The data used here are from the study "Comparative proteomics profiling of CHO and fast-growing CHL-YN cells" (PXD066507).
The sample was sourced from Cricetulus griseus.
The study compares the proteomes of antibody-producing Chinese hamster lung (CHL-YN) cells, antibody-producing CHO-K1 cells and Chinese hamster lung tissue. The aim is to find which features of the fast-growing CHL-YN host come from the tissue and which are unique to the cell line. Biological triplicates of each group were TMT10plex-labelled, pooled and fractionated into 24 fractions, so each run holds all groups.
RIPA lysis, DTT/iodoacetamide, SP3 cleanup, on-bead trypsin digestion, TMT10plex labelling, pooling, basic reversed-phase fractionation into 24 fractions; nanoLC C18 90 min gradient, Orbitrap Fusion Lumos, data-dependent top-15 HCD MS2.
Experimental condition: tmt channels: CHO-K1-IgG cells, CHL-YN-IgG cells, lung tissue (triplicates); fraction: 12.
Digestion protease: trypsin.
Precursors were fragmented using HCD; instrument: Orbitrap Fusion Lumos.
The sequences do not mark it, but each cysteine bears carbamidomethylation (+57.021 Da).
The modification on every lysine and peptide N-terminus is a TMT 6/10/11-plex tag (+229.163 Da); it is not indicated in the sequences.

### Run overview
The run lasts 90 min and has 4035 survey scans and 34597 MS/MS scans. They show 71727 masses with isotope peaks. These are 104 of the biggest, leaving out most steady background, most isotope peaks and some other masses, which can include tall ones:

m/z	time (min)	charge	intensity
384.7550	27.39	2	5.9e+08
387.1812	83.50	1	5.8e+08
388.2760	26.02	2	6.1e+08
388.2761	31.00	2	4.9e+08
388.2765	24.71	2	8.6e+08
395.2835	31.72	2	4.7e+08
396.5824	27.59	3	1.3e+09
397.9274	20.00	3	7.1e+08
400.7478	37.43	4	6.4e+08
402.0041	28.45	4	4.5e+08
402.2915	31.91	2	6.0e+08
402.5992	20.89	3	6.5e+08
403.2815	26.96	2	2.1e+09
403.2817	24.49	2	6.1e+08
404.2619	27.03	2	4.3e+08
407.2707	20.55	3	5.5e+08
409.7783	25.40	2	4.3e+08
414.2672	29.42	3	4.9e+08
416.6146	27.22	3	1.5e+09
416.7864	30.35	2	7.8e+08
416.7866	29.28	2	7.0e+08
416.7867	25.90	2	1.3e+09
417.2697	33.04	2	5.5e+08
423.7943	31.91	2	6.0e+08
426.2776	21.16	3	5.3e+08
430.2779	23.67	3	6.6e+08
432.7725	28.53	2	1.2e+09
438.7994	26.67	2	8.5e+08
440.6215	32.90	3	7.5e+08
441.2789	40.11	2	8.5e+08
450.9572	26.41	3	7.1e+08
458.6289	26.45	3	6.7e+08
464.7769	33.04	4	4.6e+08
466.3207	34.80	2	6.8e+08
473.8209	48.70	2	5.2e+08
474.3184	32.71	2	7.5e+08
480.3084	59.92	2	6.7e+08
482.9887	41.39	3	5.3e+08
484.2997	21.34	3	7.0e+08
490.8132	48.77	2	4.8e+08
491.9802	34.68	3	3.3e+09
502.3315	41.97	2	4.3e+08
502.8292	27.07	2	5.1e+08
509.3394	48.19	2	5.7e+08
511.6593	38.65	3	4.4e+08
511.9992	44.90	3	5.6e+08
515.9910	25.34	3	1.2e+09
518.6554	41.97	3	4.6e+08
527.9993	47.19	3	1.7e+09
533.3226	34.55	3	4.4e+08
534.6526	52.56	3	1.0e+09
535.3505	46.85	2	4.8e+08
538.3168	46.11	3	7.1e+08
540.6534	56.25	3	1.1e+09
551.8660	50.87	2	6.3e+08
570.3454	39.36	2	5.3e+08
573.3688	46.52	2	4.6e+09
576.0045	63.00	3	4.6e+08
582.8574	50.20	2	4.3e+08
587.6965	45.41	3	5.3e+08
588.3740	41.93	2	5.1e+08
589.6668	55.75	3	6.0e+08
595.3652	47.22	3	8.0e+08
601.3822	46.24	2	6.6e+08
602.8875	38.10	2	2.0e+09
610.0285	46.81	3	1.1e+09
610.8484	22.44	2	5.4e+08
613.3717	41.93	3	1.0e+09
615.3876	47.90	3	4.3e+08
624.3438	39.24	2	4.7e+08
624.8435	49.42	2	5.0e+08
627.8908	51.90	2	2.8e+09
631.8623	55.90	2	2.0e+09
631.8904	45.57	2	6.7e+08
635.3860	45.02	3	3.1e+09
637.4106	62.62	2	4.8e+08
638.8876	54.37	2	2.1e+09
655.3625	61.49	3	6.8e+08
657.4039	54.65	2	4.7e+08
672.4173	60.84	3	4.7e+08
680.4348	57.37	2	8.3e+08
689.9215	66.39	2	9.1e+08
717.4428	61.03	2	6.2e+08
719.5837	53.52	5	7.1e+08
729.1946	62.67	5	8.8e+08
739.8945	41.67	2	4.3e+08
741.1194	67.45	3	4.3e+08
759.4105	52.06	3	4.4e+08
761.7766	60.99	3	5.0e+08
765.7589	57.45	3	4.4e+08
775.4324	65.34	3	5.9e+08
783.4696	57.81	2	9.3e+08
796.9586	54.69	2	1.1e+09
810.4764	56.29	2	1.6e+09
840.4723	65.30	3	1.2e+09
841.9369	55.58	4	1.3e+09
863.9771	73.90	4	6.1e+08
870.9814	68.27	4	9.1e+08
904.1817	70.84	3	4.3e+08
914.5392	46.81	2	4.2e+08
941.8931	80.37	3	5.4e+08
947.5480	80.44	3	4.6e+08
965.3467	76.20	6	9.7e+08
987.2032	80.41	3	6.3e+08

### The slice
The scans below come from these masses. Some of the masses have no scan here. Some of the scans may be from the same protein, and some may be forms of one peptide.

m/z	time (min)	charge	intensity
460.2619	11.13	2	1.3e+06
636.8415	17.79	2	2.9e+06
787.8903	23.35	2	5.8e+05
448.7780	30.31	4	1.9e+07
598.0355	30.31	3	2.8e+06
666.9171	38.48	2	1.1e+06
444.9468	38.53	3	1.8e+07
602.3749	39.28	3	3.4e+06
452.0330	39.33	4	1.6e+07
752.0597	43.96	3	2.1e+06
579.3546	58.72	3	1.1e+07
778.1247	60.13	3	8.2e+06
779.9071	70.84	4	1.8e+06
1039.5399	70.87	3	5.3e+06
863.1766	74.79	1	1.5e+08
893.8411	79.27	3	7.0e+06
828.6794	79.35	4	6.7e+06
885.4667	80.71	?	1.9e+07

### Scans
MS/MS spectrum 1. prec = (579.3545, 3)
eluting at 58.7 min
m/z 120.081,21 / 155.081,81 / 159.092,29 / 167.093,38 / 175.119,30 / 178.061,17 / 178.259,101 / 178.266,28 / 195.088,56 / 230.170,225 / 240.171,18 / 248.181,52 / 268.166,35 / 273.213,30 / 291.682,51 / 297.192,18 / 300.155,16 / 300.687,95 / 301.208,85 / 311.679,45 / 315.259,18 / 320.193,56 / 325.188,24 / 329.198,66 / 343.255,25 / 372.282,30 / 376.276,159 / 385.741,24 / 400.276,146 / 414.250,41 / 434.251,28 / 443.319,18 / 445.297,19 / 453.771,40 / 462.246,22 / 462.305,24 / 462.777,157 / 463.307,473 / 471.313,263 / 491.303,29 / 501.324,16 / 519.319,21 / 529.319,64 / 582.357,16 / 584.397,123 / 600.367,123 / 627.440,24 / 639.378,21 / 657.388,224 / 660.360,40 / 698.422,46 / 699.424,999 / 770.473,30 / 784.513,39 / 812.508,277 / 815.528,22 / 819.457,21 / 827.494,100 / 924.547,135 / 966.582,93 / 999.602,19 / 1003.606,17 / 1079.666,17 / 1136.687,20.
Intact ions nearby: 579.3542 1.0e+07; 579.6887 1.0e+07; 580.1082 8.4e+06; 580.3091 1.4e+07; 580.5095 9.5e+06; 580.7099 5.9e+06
Best hit: AVAIDLPGLGHSK
Confidence in the match: 0.99
From: Putative protein-lysine deacylase ABHD14B (Abhd14b, G3H894)
Peak identities: 155.081 (internal PG) | 167.093 (internal GH-CO) | 195.088 (internal GH) | 230.170 (intact tag) | 268.166 (internal LPG) | 273.213 (a(1)+) | 291.682 (y(3)-H2O++) | 300.155 (internal AID) | 300.687 (y(3)++) | 301.208 (b(1)+) | 320.193 (y(4)-H2O++) | 325.188 (internal PGLG) | 329.198 (y(4)++) | 372.282 (a(2)+) | 376.276 (y(1)+) | 385.741 (y(5)++) | 400.276 (b(2)+) | 414.250 (y(6)++) | 443.319 (a(3)+) | 445.297 (y(2)-H2O+) | 453.771 (y(7)-H2O++) | 462.246 (internal PGLGH) | 462.777 (y(7)++) | 463.307 (y(2)+) | 471.313 (b(3)+) | 519.319 (y(8)++) | 582.357 (y(3)-H2O+) | 584.397 (b(4)+) | 600.367 (y(3)+) | 639.378 (y(4)-H2O+) | 657.388 (y(4)+) | 699.424 (b(5)+) | 770.473 (y(5)+) | 784.513 (a(6)+) | 812.508 (b(6)+) | 827.494 (y(6)+) | 924.547 (y(7)+) | 966.582 (b(8)+) | 1079.666 (b(9)+) | 1136.687 (b(10)+)

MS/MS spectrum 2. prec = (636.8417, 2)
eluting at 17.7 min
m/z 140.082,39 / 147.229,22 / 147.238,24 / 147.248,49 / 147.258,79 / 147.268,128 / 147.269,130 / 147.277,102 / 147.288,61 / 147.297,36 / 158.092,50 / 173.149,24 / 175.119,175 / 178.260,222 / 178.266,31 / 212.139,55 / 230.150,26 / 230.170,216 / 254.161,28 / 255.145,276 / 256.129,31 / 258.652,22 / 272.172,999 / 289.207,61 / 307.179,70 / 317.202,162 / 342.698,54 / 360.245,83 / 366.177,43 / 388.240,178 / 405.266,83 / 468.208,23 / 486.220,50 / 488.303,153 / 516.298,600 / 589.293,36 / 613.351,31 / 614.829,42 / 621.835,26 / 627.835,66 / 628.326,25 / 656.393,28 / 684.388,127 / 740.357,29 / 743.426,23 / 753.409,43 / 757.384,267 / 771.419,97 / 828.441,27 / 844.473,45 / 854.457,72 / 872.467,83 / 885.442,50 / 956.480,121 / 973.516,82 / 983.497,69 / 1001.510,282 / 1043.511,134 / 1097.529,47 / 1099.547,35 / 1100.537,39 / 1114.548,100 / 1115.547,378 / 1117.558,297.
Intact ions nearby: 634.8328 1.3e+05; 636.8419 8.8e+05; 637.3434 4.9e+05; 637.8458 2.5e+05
Best hit: SAQPASTEPR
Confidence in the match: 0.99
From: Talin 1 (Tln1, A0A8C2MVT2)
Peak identities: 158.092 (y(1)-NH3+) | 175.119 (y(1)+) | 230.170 (intact tag) | 254.161 (y(2)-H2O+) | 255.145 (y(2)-NH3+) | 256.129 (internal PAS) | 272.172 (y(2)+) | 289.207 (a(1)+) | 317.202 (b(1)+) | 360.245 (a(2)+) | 388.240 (b(2)+) | 486.220 (internal PASTE) | 488.303 (a(3)+) | 516.298 (b(3)+) | 589.293 (y(5)+) | 613.351 (b(4)+) | 627.835 (p-H2O++) | 628.326 (p-NH3++) | 656.393 (a(5)+) | 684.388 (b(5)+) | 740.357 (y(7)-NH3+) | 743.426 (a(6)+) | 753.409 (b(6)-H2O+) | 757.384 (y(7)+) | 771.419 (b(6)+) | 844.473 (a(7)+) | 854.457 (b(7)-H2O+) | 872.467 (b(7)+) | 885.442 (y(8)+) | 956.480 (y(9)+) | 973.516 (a(8)+) | 983.497 (b(8)-H2O+) | 1001.510 (b(8)+)

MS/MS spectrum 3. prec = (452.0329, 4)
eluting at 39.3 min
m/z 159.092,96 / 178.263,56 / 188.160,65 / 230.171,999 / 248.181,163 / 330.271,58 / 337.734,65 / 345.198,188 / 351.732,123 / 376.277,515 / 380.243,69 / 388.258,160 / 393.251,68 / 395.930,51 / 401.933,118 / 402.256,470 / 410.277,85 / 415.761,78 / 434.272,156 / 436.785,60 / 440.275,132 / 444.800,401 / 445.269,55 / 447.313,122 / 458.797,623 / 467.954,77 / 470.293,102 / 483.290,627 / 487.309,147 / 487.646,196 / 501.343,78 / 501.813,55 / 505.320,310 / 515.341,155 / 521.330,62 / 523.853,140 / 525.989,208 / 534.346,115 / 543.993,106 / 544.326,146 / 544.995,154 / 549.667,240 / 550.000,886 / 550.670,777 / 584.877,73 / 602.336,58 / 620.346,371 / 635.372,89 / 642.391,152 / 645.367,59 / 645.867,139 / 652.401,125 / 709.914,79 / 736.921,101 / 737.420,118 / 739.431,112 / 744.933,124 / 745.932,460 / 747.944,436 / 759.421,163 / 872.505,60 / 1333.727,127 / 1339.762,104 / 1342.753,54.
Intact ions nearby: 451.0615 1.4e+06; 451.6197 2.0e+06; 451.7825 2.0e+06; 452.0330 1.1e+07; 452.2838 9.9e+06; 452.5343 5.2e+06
Best hit: DKTLLRDEK
Confidence in the match: 0.99
From: Talin 1 (Tln1, A0A8C2MVT2)
Peak identities: 230.171 (intact tag) | 345.198 (b(1)+) | 351.732 (b(2)++) | 376.277 (y(1)+) | 393.251 (b(3)-H2O++) | 395.930 (b(6)+++) | 402.256 (b(3)++) | 434.272 (b(7)+++) | 445.269 (y(5)++) | 458.797 (b(4)++) | 487.309 (y(2)-H2O+) | 487.646 (y(8)+++) | 501.813 (y(6)++) | 505.320 (y(2)+) | 515.341 (b(5)++) | 584.877 (b(6)-NH3++) | 602.336 (y(3)-H2O+) | 620.346 (y(3)+) | 642.391 (b(7)-NH3++) | 759.421 (y(4)-NH3+) | 872.505 (y(5)-NH3+)

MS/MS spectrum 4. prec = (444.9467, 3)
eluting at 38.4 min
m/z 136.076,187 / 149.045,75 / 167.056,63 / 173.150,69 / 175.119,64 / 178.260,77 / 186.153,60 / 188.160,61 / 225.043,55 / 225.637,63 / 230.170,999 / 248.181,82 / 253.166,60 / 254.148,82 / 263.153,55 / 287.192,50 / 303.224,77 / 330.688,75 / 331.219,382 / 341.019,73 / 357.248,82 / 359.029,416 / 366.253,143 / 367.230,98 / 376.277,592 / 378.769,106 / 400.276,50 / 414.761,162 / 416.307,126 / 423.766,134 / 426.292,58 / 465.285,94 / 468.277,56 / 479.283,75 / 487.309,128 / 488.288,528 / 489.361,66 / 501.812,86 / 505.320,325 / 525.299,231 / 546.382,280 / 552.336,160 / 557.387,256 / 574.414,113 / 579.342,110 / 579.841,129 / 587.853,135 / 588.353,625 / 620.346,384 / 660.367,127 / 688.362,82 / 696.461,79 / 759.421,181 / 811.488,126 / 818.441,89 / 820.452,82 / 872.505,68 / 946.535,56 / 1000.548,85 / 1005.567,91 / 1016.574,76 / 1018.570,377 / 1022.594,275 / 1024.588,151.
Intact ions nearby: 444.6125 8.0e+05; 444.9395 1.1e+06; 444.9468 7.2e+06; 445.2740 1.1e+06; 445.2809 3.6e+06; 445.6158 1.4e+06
Compared with scan 3, the neutral mass is about 472.28 Da lighter. Shared peaks include that scan's y(1)+, y(2)+, y(3)+ and y(6)++.
Best hit: TLLRDEK
Confidence in the match: 0.95
From: Talin 1 (Tln1, A0A8C2MVT2)
Peak identities: 230.170 (intact tag) | 253.166 (y(2)++) | 303.224 (a(1)+) | 331.219 (b(1)+) | 357.248 (b(4)++) | 376.277 (y(1)+) | 414.761 (b(5)++) | 416.307 (a(2)+) | 426.292 (b(2)-H2O+) | 479.283 (b(6)++) | 487.309 (y(2)-H2O+) | 488.288 (y(2)-NH3+) | 501.812 (y(6)++) | 505.320 (y(2)+) | 557.387 (b(3)+) | 620.346 (y(3)+) | 696.461 (b(4)-NH3+) | 759.421 (y(4)-NH3+) | 811.488 (b(5)-NH3+) | 872.505 (y(5)-NH3+)

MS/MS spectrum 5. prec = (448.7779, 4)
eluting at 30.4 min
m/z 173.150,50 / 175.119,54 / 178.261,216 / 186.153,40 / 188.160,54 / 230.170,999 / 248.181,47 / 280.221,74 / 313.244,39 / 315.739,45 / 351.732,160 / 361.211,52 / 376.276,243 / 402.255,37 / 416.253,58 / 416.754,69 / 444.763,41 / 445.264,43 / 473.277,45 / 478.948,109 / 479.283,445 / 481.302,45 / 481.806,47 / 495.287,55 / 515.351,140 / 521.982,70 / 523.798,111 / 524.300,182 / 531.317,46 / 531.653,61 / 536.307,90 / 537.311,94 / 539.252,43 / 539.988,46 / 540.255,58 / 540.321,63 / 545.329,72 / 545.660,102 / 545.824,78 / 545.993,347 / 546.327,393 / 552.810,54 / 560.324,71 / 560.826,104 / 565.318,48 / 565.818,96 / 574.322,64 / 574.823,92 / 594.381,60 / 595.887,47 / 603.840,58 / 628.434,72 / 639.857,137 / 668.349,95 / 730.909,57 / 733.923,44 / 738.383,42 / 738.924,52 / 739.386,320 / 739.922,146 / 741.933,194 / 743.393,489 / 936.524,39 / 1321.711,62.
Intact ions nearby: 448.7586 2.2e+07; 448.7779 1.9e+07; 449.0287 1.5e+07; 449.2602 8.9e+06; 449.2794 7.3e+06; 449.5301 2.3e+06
Best hit: KDEGTGTLRK
Confidence in the match: 0.99
From: Talin 1 (Tln1, A0A8C2MVT2)
Peak identities: 230.170 (intact tag) | 351.732 (b(2)++) | 376.276 (y(1)+) | 416.253 (b(3)++) | 444.763 (b(4)++) | 445.264 (b(4)++ M+1) | 481.302 (y(7)++) | 481.806 (y(7)++ M+1) | 495.287 (b(5)++) | 515.351 (y(2)-NH3+) | 523.798 (b(6)++) | 537.311 (y(8)-NH3++) | 545.824 (y(8)++) | 565.318 (b(7)-H2O++) | 574.322 (b(7)++) | 628.434 (y(3)-NH3+)

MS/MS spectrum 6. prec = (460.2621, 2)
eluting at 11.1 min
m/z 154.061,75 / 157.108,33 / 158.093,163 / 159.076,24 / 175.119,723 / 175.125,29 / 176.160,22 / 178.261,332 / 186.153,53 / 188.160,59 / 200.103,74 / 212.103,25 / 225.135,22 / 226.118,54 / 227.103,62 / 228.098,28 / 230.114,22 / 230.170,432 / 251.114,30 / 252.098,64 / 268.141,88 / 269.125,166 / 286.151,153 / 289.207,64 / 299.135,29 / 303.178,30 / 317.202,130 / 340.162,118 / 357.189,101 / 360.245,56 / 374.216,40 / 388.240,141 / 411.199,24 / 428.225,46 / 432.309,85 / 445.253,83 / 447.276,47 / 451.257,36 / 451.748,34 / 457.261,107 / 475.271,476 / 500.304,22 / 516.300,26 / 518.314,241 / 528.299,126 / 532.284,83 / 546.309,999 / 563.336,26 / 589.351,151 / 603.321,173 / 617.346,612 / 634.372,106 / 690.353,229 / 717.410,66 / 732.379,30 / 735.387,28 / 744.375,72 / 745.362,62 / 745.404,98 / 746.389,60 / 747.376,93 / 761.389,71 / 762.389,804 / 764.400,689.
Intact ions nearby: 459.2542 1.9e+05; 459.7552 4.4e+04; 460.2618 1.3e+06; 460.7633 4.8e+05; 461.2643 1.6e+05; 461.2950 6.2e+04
Best hit: SASAAQR
Confidence in the match: 0.99
From: a variant or close relative of Talin 1 (Tln1, A0A8C2MVT2)
Peak identities: 157.108 (y(1)-H2O+) | 158.093 (y(1)-NH3+) | 159.076 (internal AS) | 175.119 (y(1)+) | 200.103 (internal AQ) | 212.103 (internal ASA-H2O) | 230.114 (internal ASA) | 230.170 (intact tag) | 286.151 (y(2)-NH3+) | 289.207 (a(1)+) | 303.178 (y(2)+) | 317.202 (b(1)+) | 357.189 (y(3)-NH3+) | 360.245 (a(2)+) | 374.216 (y(3)+) | 388.240 (b(2)+) | 428.225 (y(4)-NH3+) | 445.253 (y(4)+) | 447.276 (a(3)+) | 451.257 (p-H2O++) | 451.748 (p-NH3++) | 457.261 (b(3)-H2O+) | 475.271 (b(3)+) | 518.314 (a(4)+) | 528.299 (b(4)-H2O+) | 532.284 (y(5)+) | 546.309 (b(4)+) | 589.351 (a(5)+) | 603.321 (y(6)+) | 617.346 (b(5)+) | 717.410 (a(6)+) | 745.404 (b(6)+)

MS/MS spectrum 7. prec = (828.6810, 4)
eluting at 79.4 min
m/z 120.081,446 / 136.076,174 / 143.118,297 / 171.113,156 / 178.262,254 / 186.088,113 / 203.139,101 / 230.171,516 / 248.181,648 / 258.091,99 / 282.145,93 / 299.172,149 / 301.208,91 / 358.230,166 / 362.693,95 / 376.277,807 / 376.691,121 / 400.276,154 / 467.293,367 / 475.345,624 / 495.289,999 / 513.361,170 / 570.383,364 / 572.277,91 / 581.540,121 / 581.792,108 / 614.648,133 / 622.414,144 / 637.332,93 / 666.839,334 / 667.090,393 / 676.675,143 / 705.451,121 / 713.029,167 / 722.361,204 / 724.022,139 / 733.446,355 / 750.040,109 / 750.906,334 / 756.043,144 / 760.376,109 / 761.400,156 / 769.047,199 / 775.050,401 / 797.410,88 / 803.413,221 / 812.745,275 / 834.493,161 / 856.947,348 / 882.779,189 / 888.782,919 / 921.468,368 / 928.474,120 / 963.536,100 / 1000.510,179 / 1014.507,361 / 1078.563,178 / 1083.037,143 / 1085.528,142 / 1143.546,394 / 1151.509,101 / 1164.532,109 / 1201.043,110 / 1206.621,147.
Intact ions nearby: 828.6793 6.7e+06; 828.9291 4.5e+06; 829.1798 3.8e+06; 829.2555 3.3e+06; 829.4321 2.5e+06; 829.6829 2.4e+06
Best hit: AGHPCYLDKPDEWHTGLLDFLQGLA
Confidence in the match: 0.99
From: Putative protein-lysine deacylase ABHD14B (Abhd14b, G3H894)
Peak identities: 120.081 (Imm-F) | 136.076 (Imm-Y) | 143.118 (internal GL-CO) | 171.113 (internal GL) | 186.088 (internal QG) | 203.139 (y(2)+) | 230.171 (intact tag) | 258.091 (internal PC) | 299.172 (internal LQG) | 301.208 (b(1)+) | 358.230 (b(2)+) | 376.691 (b(5)++) | 467.293 (a(3)+) | 495.289 (b(3)+) | 572.277 (b(8)++) | 614.648 (b(12)+++) | 676.675 (b(13)+++) | 722.361 (b(14)+++) | 750.906 (b(9)++) | 756.043 (b(15)+++) | 775.050 (b(16)+++) | 812.745 (b(17)+++) | 856.947 (b(11)++) | 888.782 (b(19)+++) | 921.468 (b(12)++) | 1014.507 (b(13)++) | 1083.037 (b(14)++) | 1143.546 (b(8)+)

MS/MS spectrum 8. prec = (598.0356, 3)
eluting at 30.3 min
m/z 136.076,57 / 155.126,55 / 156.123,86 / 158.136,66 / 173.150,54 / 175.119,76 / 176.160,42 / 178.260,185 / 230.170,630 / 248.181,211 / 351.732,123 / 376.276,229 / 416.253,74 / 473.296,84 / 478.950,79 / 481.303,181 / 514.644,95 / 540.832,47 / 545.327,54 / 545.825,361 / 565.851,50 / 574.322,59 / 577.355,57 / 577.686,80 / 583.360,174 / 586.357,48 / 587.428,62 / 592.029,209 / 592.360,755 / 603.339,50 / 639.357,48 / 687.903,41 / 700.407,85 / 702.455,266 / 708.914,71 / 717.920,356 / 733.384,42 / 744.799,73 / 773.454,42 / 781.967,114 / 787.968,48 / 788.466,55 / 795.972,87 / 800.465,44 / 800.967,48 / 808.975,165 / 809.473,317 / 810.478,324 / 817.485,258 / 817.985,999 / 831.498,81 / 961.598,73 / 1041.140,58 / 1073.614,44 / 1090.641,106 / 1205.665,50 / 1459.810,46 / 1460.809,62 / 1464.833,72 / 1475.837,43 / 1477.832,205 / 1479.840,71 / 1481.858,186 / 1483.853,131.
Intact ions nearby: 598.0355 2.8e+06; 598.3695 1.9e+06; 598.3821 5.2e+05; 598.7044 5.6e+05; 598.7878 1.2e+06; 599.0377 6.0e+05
Same neutral mass as scan 5, in a different charge state and at about the same time. Shared peaks include scan 5's b(2)++, b(3)++, b(7)++, y(1)+, y(7)++ and y(8)++.
Best hit: KDEGTGTLRK
Confidence in the match: 0.99
From: Talin 1 (Tln1, A0A8C2MVT2)
Peak identities: 230.170 (intact tag) | 351.732 (b(2)++) | 376.276 (y(1)+) | 416.253 (b(3)++) | 481.303 (y(7)++) | 545.825 (y(8)++) | 574.322 (b(7)++) | 587.428 (b(1)+) | 592.029 (p-H2O+++) | 592.360 (p-NH3+++) | 603.339 (y(9)++) | 700.407 (b(9)-NH3++) | 702.455 (b(2)+) | 708.914 (b(9)++) | 831.498 (b(3)+) | 961.598 (y(7)+) | 1073.614 (y(8)-NH3+) | 1090.641 (y(8)+) | 1205.665 (y(9)+)

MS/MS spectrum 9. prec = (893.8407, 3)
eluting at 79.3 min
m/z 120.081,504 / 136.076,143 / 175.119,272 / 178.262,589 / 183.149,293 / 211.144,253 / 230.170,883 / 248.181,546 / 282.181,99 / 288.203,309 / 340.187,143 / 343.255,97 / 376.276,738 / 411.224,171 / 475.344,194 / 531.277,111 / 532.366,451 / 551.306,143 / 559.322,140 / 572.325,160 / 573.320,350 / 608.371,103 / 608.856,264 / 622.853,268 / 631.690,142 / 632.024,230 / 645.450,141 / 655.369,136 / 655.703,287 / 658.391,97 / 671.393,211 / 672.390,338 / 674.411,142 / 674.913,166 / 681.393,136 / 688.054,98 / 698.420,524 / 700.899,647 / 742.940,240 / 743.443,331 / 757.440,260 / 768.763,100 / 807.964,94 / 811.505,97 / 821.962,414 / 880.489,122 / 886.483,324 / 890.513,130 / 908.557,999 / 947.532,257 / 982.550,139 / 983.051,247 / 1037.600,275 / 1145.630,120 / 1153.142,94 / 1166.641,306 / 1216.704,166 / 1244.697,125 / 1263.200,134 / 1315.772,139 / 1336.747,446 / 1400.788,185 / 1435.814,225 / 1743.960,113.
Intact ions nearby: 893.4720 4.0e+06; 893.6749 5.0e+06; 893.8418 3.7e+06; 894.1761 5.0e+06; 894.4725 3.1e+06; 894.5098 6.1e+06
Best hit: WDRPLFTVVGLEEPLPLAEIR
Confidence in the match: 0.99
From: Protein KTI12 homolog (Kti12, A0A9J7JHG6)
Peak identities: 120.081 (Imm-F) | 175.119 (y(1)+) | 183.149 (internal PL-CO) | 211.144 (internal PL) | 230.170 (intact tag) | 282.181 (internal PLA) | 288.203 (y(2)+) | 340.187 (internal EPL) | 411.224 (internal PLAE) | 531.277 (b(2)+) | 573.320 (b(7)++) | 622.853 (b(8)++) | 672.390 (b(9)++) | 681.393 (y(6)-NH3+) | 698.420 (y(6)+) | 700.899 (b(10)++) | 757.440 (b(11)++) | 811.505 (y(7)+) | 821.962 (b(12)++) | 880.489 (b(5)-NH3+) | 886.483 (b(13)++) | 908.557 (y(8)+) | 982.550 (b(15)-H2O++) | 983.051 (b(15)-H2O++ M+1) | 1037.600 (y(9)+) | 1145.630 (b(7)+) | 1166.641 (y(10)+) | 1216.704 (a(8)+) | 1244.697 (b(8)+) | 1336.747 (y(12)+) | 1400.788 (b(10)+) | 1435.814 (y(13)+)

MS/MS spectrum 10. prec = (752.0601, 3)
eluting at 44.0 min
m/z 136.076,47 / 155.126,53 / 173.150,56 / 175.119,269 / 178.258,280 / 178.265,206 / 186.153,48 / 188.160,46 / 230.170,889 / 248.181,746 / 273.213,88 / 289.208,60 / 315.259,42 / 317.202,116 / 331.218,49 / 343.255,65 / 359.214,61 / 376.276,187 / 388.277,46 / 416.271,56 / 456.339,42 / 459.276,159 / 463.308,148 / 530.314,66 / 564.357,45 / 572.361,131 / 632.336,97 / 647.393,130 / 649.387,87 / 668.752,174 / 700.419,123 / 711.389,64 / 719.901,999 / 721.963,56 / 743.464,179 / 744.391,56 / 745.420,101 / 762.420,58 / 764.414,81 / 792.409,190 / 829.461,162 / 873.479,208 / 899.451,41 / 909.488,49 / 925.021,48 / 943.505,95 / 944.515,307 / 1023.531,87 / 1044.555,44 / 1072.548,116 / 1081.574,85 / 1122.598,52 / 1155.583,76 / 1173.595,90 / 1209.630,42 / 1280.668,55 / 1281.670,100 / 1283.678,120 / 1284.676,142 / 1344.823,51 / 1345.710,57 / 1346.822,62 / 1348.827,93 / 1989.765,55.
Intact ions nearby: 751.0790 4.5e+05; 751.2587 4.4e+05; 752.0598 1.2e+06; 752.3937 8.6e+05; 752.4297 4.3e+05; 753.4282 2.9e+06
Best hit: TQLQENETHAQLTNLER
Confidence in the match: 0.99
From: Putative intraflagellar transport protein 74 like protein (H671_2g6216, A0A061IIB2)
Peak identities: 175.119 (y(1)+) | 230.170 (intact tag) | 331.218 (b(1)+) | 459.276 (b(2)+) | 572.361 (b(3)+) | 632.336 (y(5)+) | 700.419 (b(4)+) | 745.420 (y(6)+) | 829.461 (b(5)+) | 873.479 (y(7)+) | 943.505 (b(6)+) | 944.515 (y(8)+) | 1044.555 (a(7)+) | 1072.548 (b(7)+) | 1081.574 (y(9)+) | 1155.583 (b(8)-H2O+) | 1173.595 (b(8)+)
Apparently also in the isolation window: SVNFDM(ox)TSK (2+), giving 376.276 (y(1)+) | 416.271 (b(2)+) | 463.308 (y(2)+) | 530.314 (b(3)+) | 564.357 (y(3)+) | 711.389 (y(4)+) | 792.409 (b(5)+)

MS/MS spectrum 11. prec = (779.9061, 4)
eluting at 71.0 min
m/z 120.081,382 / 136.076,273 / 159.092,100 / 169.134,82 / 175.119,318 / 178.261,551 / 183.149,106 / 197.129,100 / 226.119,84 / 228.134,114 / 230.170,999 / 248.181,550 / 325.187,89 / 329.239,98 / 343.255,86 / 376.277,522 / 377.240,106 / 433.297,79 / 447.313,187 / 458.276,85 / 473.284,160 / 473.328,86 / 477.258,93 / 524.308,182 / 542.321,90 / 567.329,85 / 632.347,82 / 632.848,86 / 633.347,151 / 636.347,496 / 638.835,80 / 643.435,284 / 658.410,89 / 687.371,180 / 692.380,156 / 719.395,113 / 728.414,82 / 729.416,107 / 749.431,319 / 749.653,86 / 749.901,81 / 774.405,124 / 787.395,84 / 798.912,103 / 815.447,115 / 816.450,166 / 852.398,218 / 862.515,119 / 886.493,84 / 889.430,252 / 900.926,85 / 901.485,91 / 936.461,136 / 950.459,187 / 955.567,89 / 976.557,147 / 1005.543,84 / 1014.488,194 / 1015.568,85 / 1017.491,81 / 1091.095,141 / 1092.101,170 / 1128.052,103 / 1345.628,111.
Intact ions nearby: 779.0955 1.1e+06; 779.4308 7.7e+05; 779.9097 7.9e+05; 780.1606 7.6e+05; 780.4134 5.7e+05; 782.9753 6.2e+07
Best hit: FFYSDQNVDSRDPVQLNLLYVQAR
Confidence in the match: 0.99
From: Talin 1 (Tln1, A0A8C2MVT2)
Peak identities: 120.081 (Imm-F) | 136.076 (Imm-Y) | 175.119 (y(1)+) | 230.170 (intact tag) | 325.187 (internal PVQ) | 377.240 (b(1)+) | 473.284 (y(4)+) | 524.308 (b(2)+) | 636.347 (y(5)+) | 687.371 (b(3)+) | 749.431 (y(6)+) | 774.405 (b(4)+) | 852.398 (b(12)++) | 862.515 (y(7)+) | 886.493 (y(15)++) | 889.430 (b(5)+) | 900.926 (b(13)++) | 950.459 (b(14)++) | 976.557 (y(8)+) | 1014.488 (b(15)++) | 1017.491 (b(6)+) | 1128.052 (b(17)++) | 1345.628 (b(9)+)
Apparently also in the isolation window: LDQAASHLQQLIEEAPSVR (3+), giving 458.276 (y(4)+) | 728.414 (b(5)+) | 787.395 (y(7)+) | 815.447 (b(6)+)

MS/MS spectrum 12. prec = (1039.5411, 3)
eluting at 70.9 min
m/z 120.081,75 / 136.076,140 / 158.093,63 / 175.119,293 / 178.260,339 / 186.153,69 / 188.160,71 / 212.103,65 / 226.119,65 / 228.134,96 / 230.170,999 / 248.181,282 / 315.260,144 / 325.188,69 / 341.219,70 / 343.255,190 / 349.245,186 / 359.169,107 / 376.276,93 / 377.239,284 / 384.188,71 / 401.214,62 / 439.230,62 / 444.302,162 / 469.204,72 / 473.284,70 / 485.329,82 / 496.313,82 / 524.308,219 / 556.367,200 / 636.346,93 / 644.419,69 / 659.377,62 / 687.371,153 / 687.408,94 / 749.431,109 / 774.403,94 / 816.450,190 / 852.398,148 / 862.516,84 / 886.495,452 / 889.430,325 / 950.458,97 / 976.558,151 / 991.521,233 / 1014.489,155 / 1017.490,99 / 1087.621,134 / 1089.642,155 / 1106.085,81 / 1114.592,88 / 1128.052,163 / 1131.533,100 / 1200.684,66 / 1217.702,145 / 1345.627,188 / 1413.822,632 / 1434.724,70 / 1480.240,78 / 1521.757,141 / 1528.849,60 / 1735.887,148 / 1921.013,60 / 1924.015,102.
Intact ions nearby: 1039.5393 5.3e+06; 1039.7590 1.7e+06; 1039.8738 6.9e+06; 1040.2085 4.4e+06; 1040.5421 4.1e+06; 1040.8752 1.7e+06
Same neutral mass as scan 11, at another charge and at about the same time. Shared peaks include that scan's b(17)++, y(1)+, y(4)+, y(5)+, y(6)+, y(7)+, y(8)+ and y(15)++.
Best hit: FFYSDQNVDSRDPVQLNLLYVQAR
Confidence in the match: 0.99
From: Talin 1 (Tln1, A0A8C2MVT2)
Peak identities: 120.081 (Imm-F) | 136.076 (Imm-Y) | 158.093 (y(1)-NH3+) | 175.119 (y(1)+) | 228.134 (internal VQ) | 230.170 (intact tag) | 325.188 (internal PVQ) | 341.219 (internal VQL) | 349.245 (a(1)+) | 359.169 (internal DSR) | 377.239 (b(1)+) | 473.284 (y(4)+) | 496.313 (a(2)+) | 524.308 (b(2)+) | 636.346 (y(5)+) | 659.377 (a(3)+) | 687.371 (b(3)+) | 749.431 (y(6)+) | 774.403 (b(4)+) | 852.398 (b(12)++) | 862.516 (y(7)+) | 886.495 (y(15)++) | 889.430 (b(5)+) | 950.458 (b(14)++) | 976.558 (y(8)+) | 1014.489 (b(15)++) | 1017.490 (b(6)+) | 1089.642 (y(9)+) | 1106.085 (y(19)-NH3++) | 1114.592 (y(19)++) | 1128.052 (b(17)++) | 1131.533 (b(7)+) | 1200.684 (y(10)-NH3+) | 1217.702 (y(10)+) | 1345.627 (b(9)+) | 1413.822 (y(12)+) | 1528.849 (y(13)+)
Apparently also in the isolation window: ITISSLQDLSIYNPER (2+), giving 401.214 (y(3)+) | 444.302 (b(2)+) | 644.419 (b(4)+) | 991.521 (y(8)+) | 1087.621 (b(8)+) | 1434.724 (y(12)+) | 1521.757 (y(13)+) | 1735.887 (y(15)+)

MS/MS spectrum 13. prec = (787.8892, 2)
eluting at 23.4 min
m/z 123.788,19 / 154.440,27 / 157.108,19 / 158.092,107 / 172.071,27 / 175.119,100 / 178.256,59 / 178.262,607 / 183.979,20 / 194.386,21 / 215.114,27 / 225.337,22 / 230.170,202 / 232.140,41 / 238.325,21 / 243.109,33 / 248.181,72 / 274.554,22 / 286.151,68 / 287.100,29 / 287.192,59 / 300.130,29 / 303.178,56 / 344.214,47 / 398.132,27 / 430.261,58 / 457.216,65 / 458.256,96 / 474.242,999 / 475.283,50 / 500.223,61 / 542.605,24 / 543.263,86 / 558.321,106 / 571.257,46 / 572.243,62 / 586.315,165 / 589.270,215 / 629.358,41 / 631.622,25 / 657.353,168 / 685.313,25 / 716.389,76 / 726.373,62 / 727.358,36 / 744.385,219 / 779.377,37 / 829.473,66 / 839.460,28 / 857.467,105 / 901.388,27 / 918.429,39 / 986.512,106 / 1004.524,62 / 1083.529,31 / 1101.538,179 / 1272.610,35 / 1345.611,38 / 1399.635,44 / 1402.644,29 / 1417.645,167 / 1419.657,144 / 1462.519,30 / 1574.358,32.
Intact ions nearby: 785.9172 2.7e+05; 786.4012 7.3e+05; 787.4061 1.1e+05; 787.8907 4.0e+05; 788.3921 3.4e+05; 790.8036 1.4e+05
Best hit: GGNQASLEN(deam)GNAGR
Confidence in the match: 0.99
From: Superoxide dismutase [Cu-Zn] (Sod3, A0A3L7INE5)
Peak identities: 157.108 (y(1)-H2O+) | 158.092 (y(1)-NH3+) | 172.071 (internal GN) | 175.119 (y(1)+) | 215.114 (y(2)-NH3+) | 230.170 (intact tag) | 232.140 (y(2)+) | 243.109 (internal NQ) | 286.151 (y(3)-NH3+) | 287.100 (internal N(deam)GN) | 287.192 (b(1)+) | 300.130 (internal GNQ) | 303.178 (y(3)+) | 344.214 (b(2)+) | 430.261 (a(3)+) | 457.216 (y(5)-NH3+) | 458.256 (b(3)+) | 474.242 (y(5)+) | 558.321 (a(4)+) | 572.243 (y(6)-NH3+) | 586.315 (b(4)+) | 589.270 (y(6)+) | 629.358 (a(5)+) | 657.353 (b(5)+) | 716.389 (a(6)+) | 726.373 (b(6)-H2O+) | 727.358 (b(6)-NH3+) | 744.385 (b(6)+) | 779.377 (p-NH3++) | 829.473 (a(7)+) | 839.460 (b(7)-H2O+) | 857.467 (b(7)+) | 918.429 (y(9)+) | 986.512 (b(8)+) | 1083.529 (b(9)-H2O+) | 1101.538 (b(9)+) | 1272.610 (b(11)+)

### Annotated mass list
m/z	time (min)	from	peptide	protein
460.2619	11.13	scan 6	SASAAQR	a variant or close relative of Tln1
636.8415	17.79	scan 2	SAQPASTEPR	Tln1
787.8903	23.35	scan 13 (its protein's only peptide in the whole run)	GGNQASLEN(deam)GNAGR	Sod3 (rests on one peptide)
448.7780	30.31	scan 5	KDEGTGTLRK	Tln1
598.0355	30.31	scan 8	KDEGTGTLRK	Tln1
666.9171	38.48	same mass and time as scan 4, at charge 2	TLLRDEK	Tln1
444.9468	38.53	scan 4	TLLRDEK	Tln1
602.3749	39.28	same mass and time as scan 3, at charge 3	DKTLLRDEK	Tln1
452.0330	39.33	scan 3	DKTLLRDEK	Tln1
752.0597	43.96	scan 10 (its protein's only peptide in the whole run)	TQLQENETHAQLTNLER	Putative intraflagellar transport protein 74 like protein (A0A061IIB2) (rests on one peptide)
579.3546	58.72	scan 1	AVAIDLPGLGHSK	Abhd14b
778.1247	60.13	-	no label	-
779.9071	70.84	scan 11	FFYSDQNVDSRDPVQLNLLYVQAR	Tln1
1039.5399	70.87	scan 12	FFYSDQNVDSRDPVQLNLLYVQAR	Tln1
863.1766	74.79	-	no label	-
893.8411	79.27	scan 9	WDRPLFTVVGLEEPLPLAEIR	Kti12
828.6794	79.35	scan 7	AGHPCYLDKPDEWHTGLLDFLQGLA	Abhd14b
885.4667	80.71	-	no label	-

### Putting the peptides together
- Scans 1 and 7: 2 peptides of Putative protein-lysine deacylase ABHD14B (Abhd14b, G3H894). These scans cover residues 64-76 and 186-210 of its 210 residues.
- Scans 2, 3, 4, 5, 6, 8, 11 and 12: 6 peptides of Talin 1 (Tln1, A0A8C2MVT2) or of its close relatives.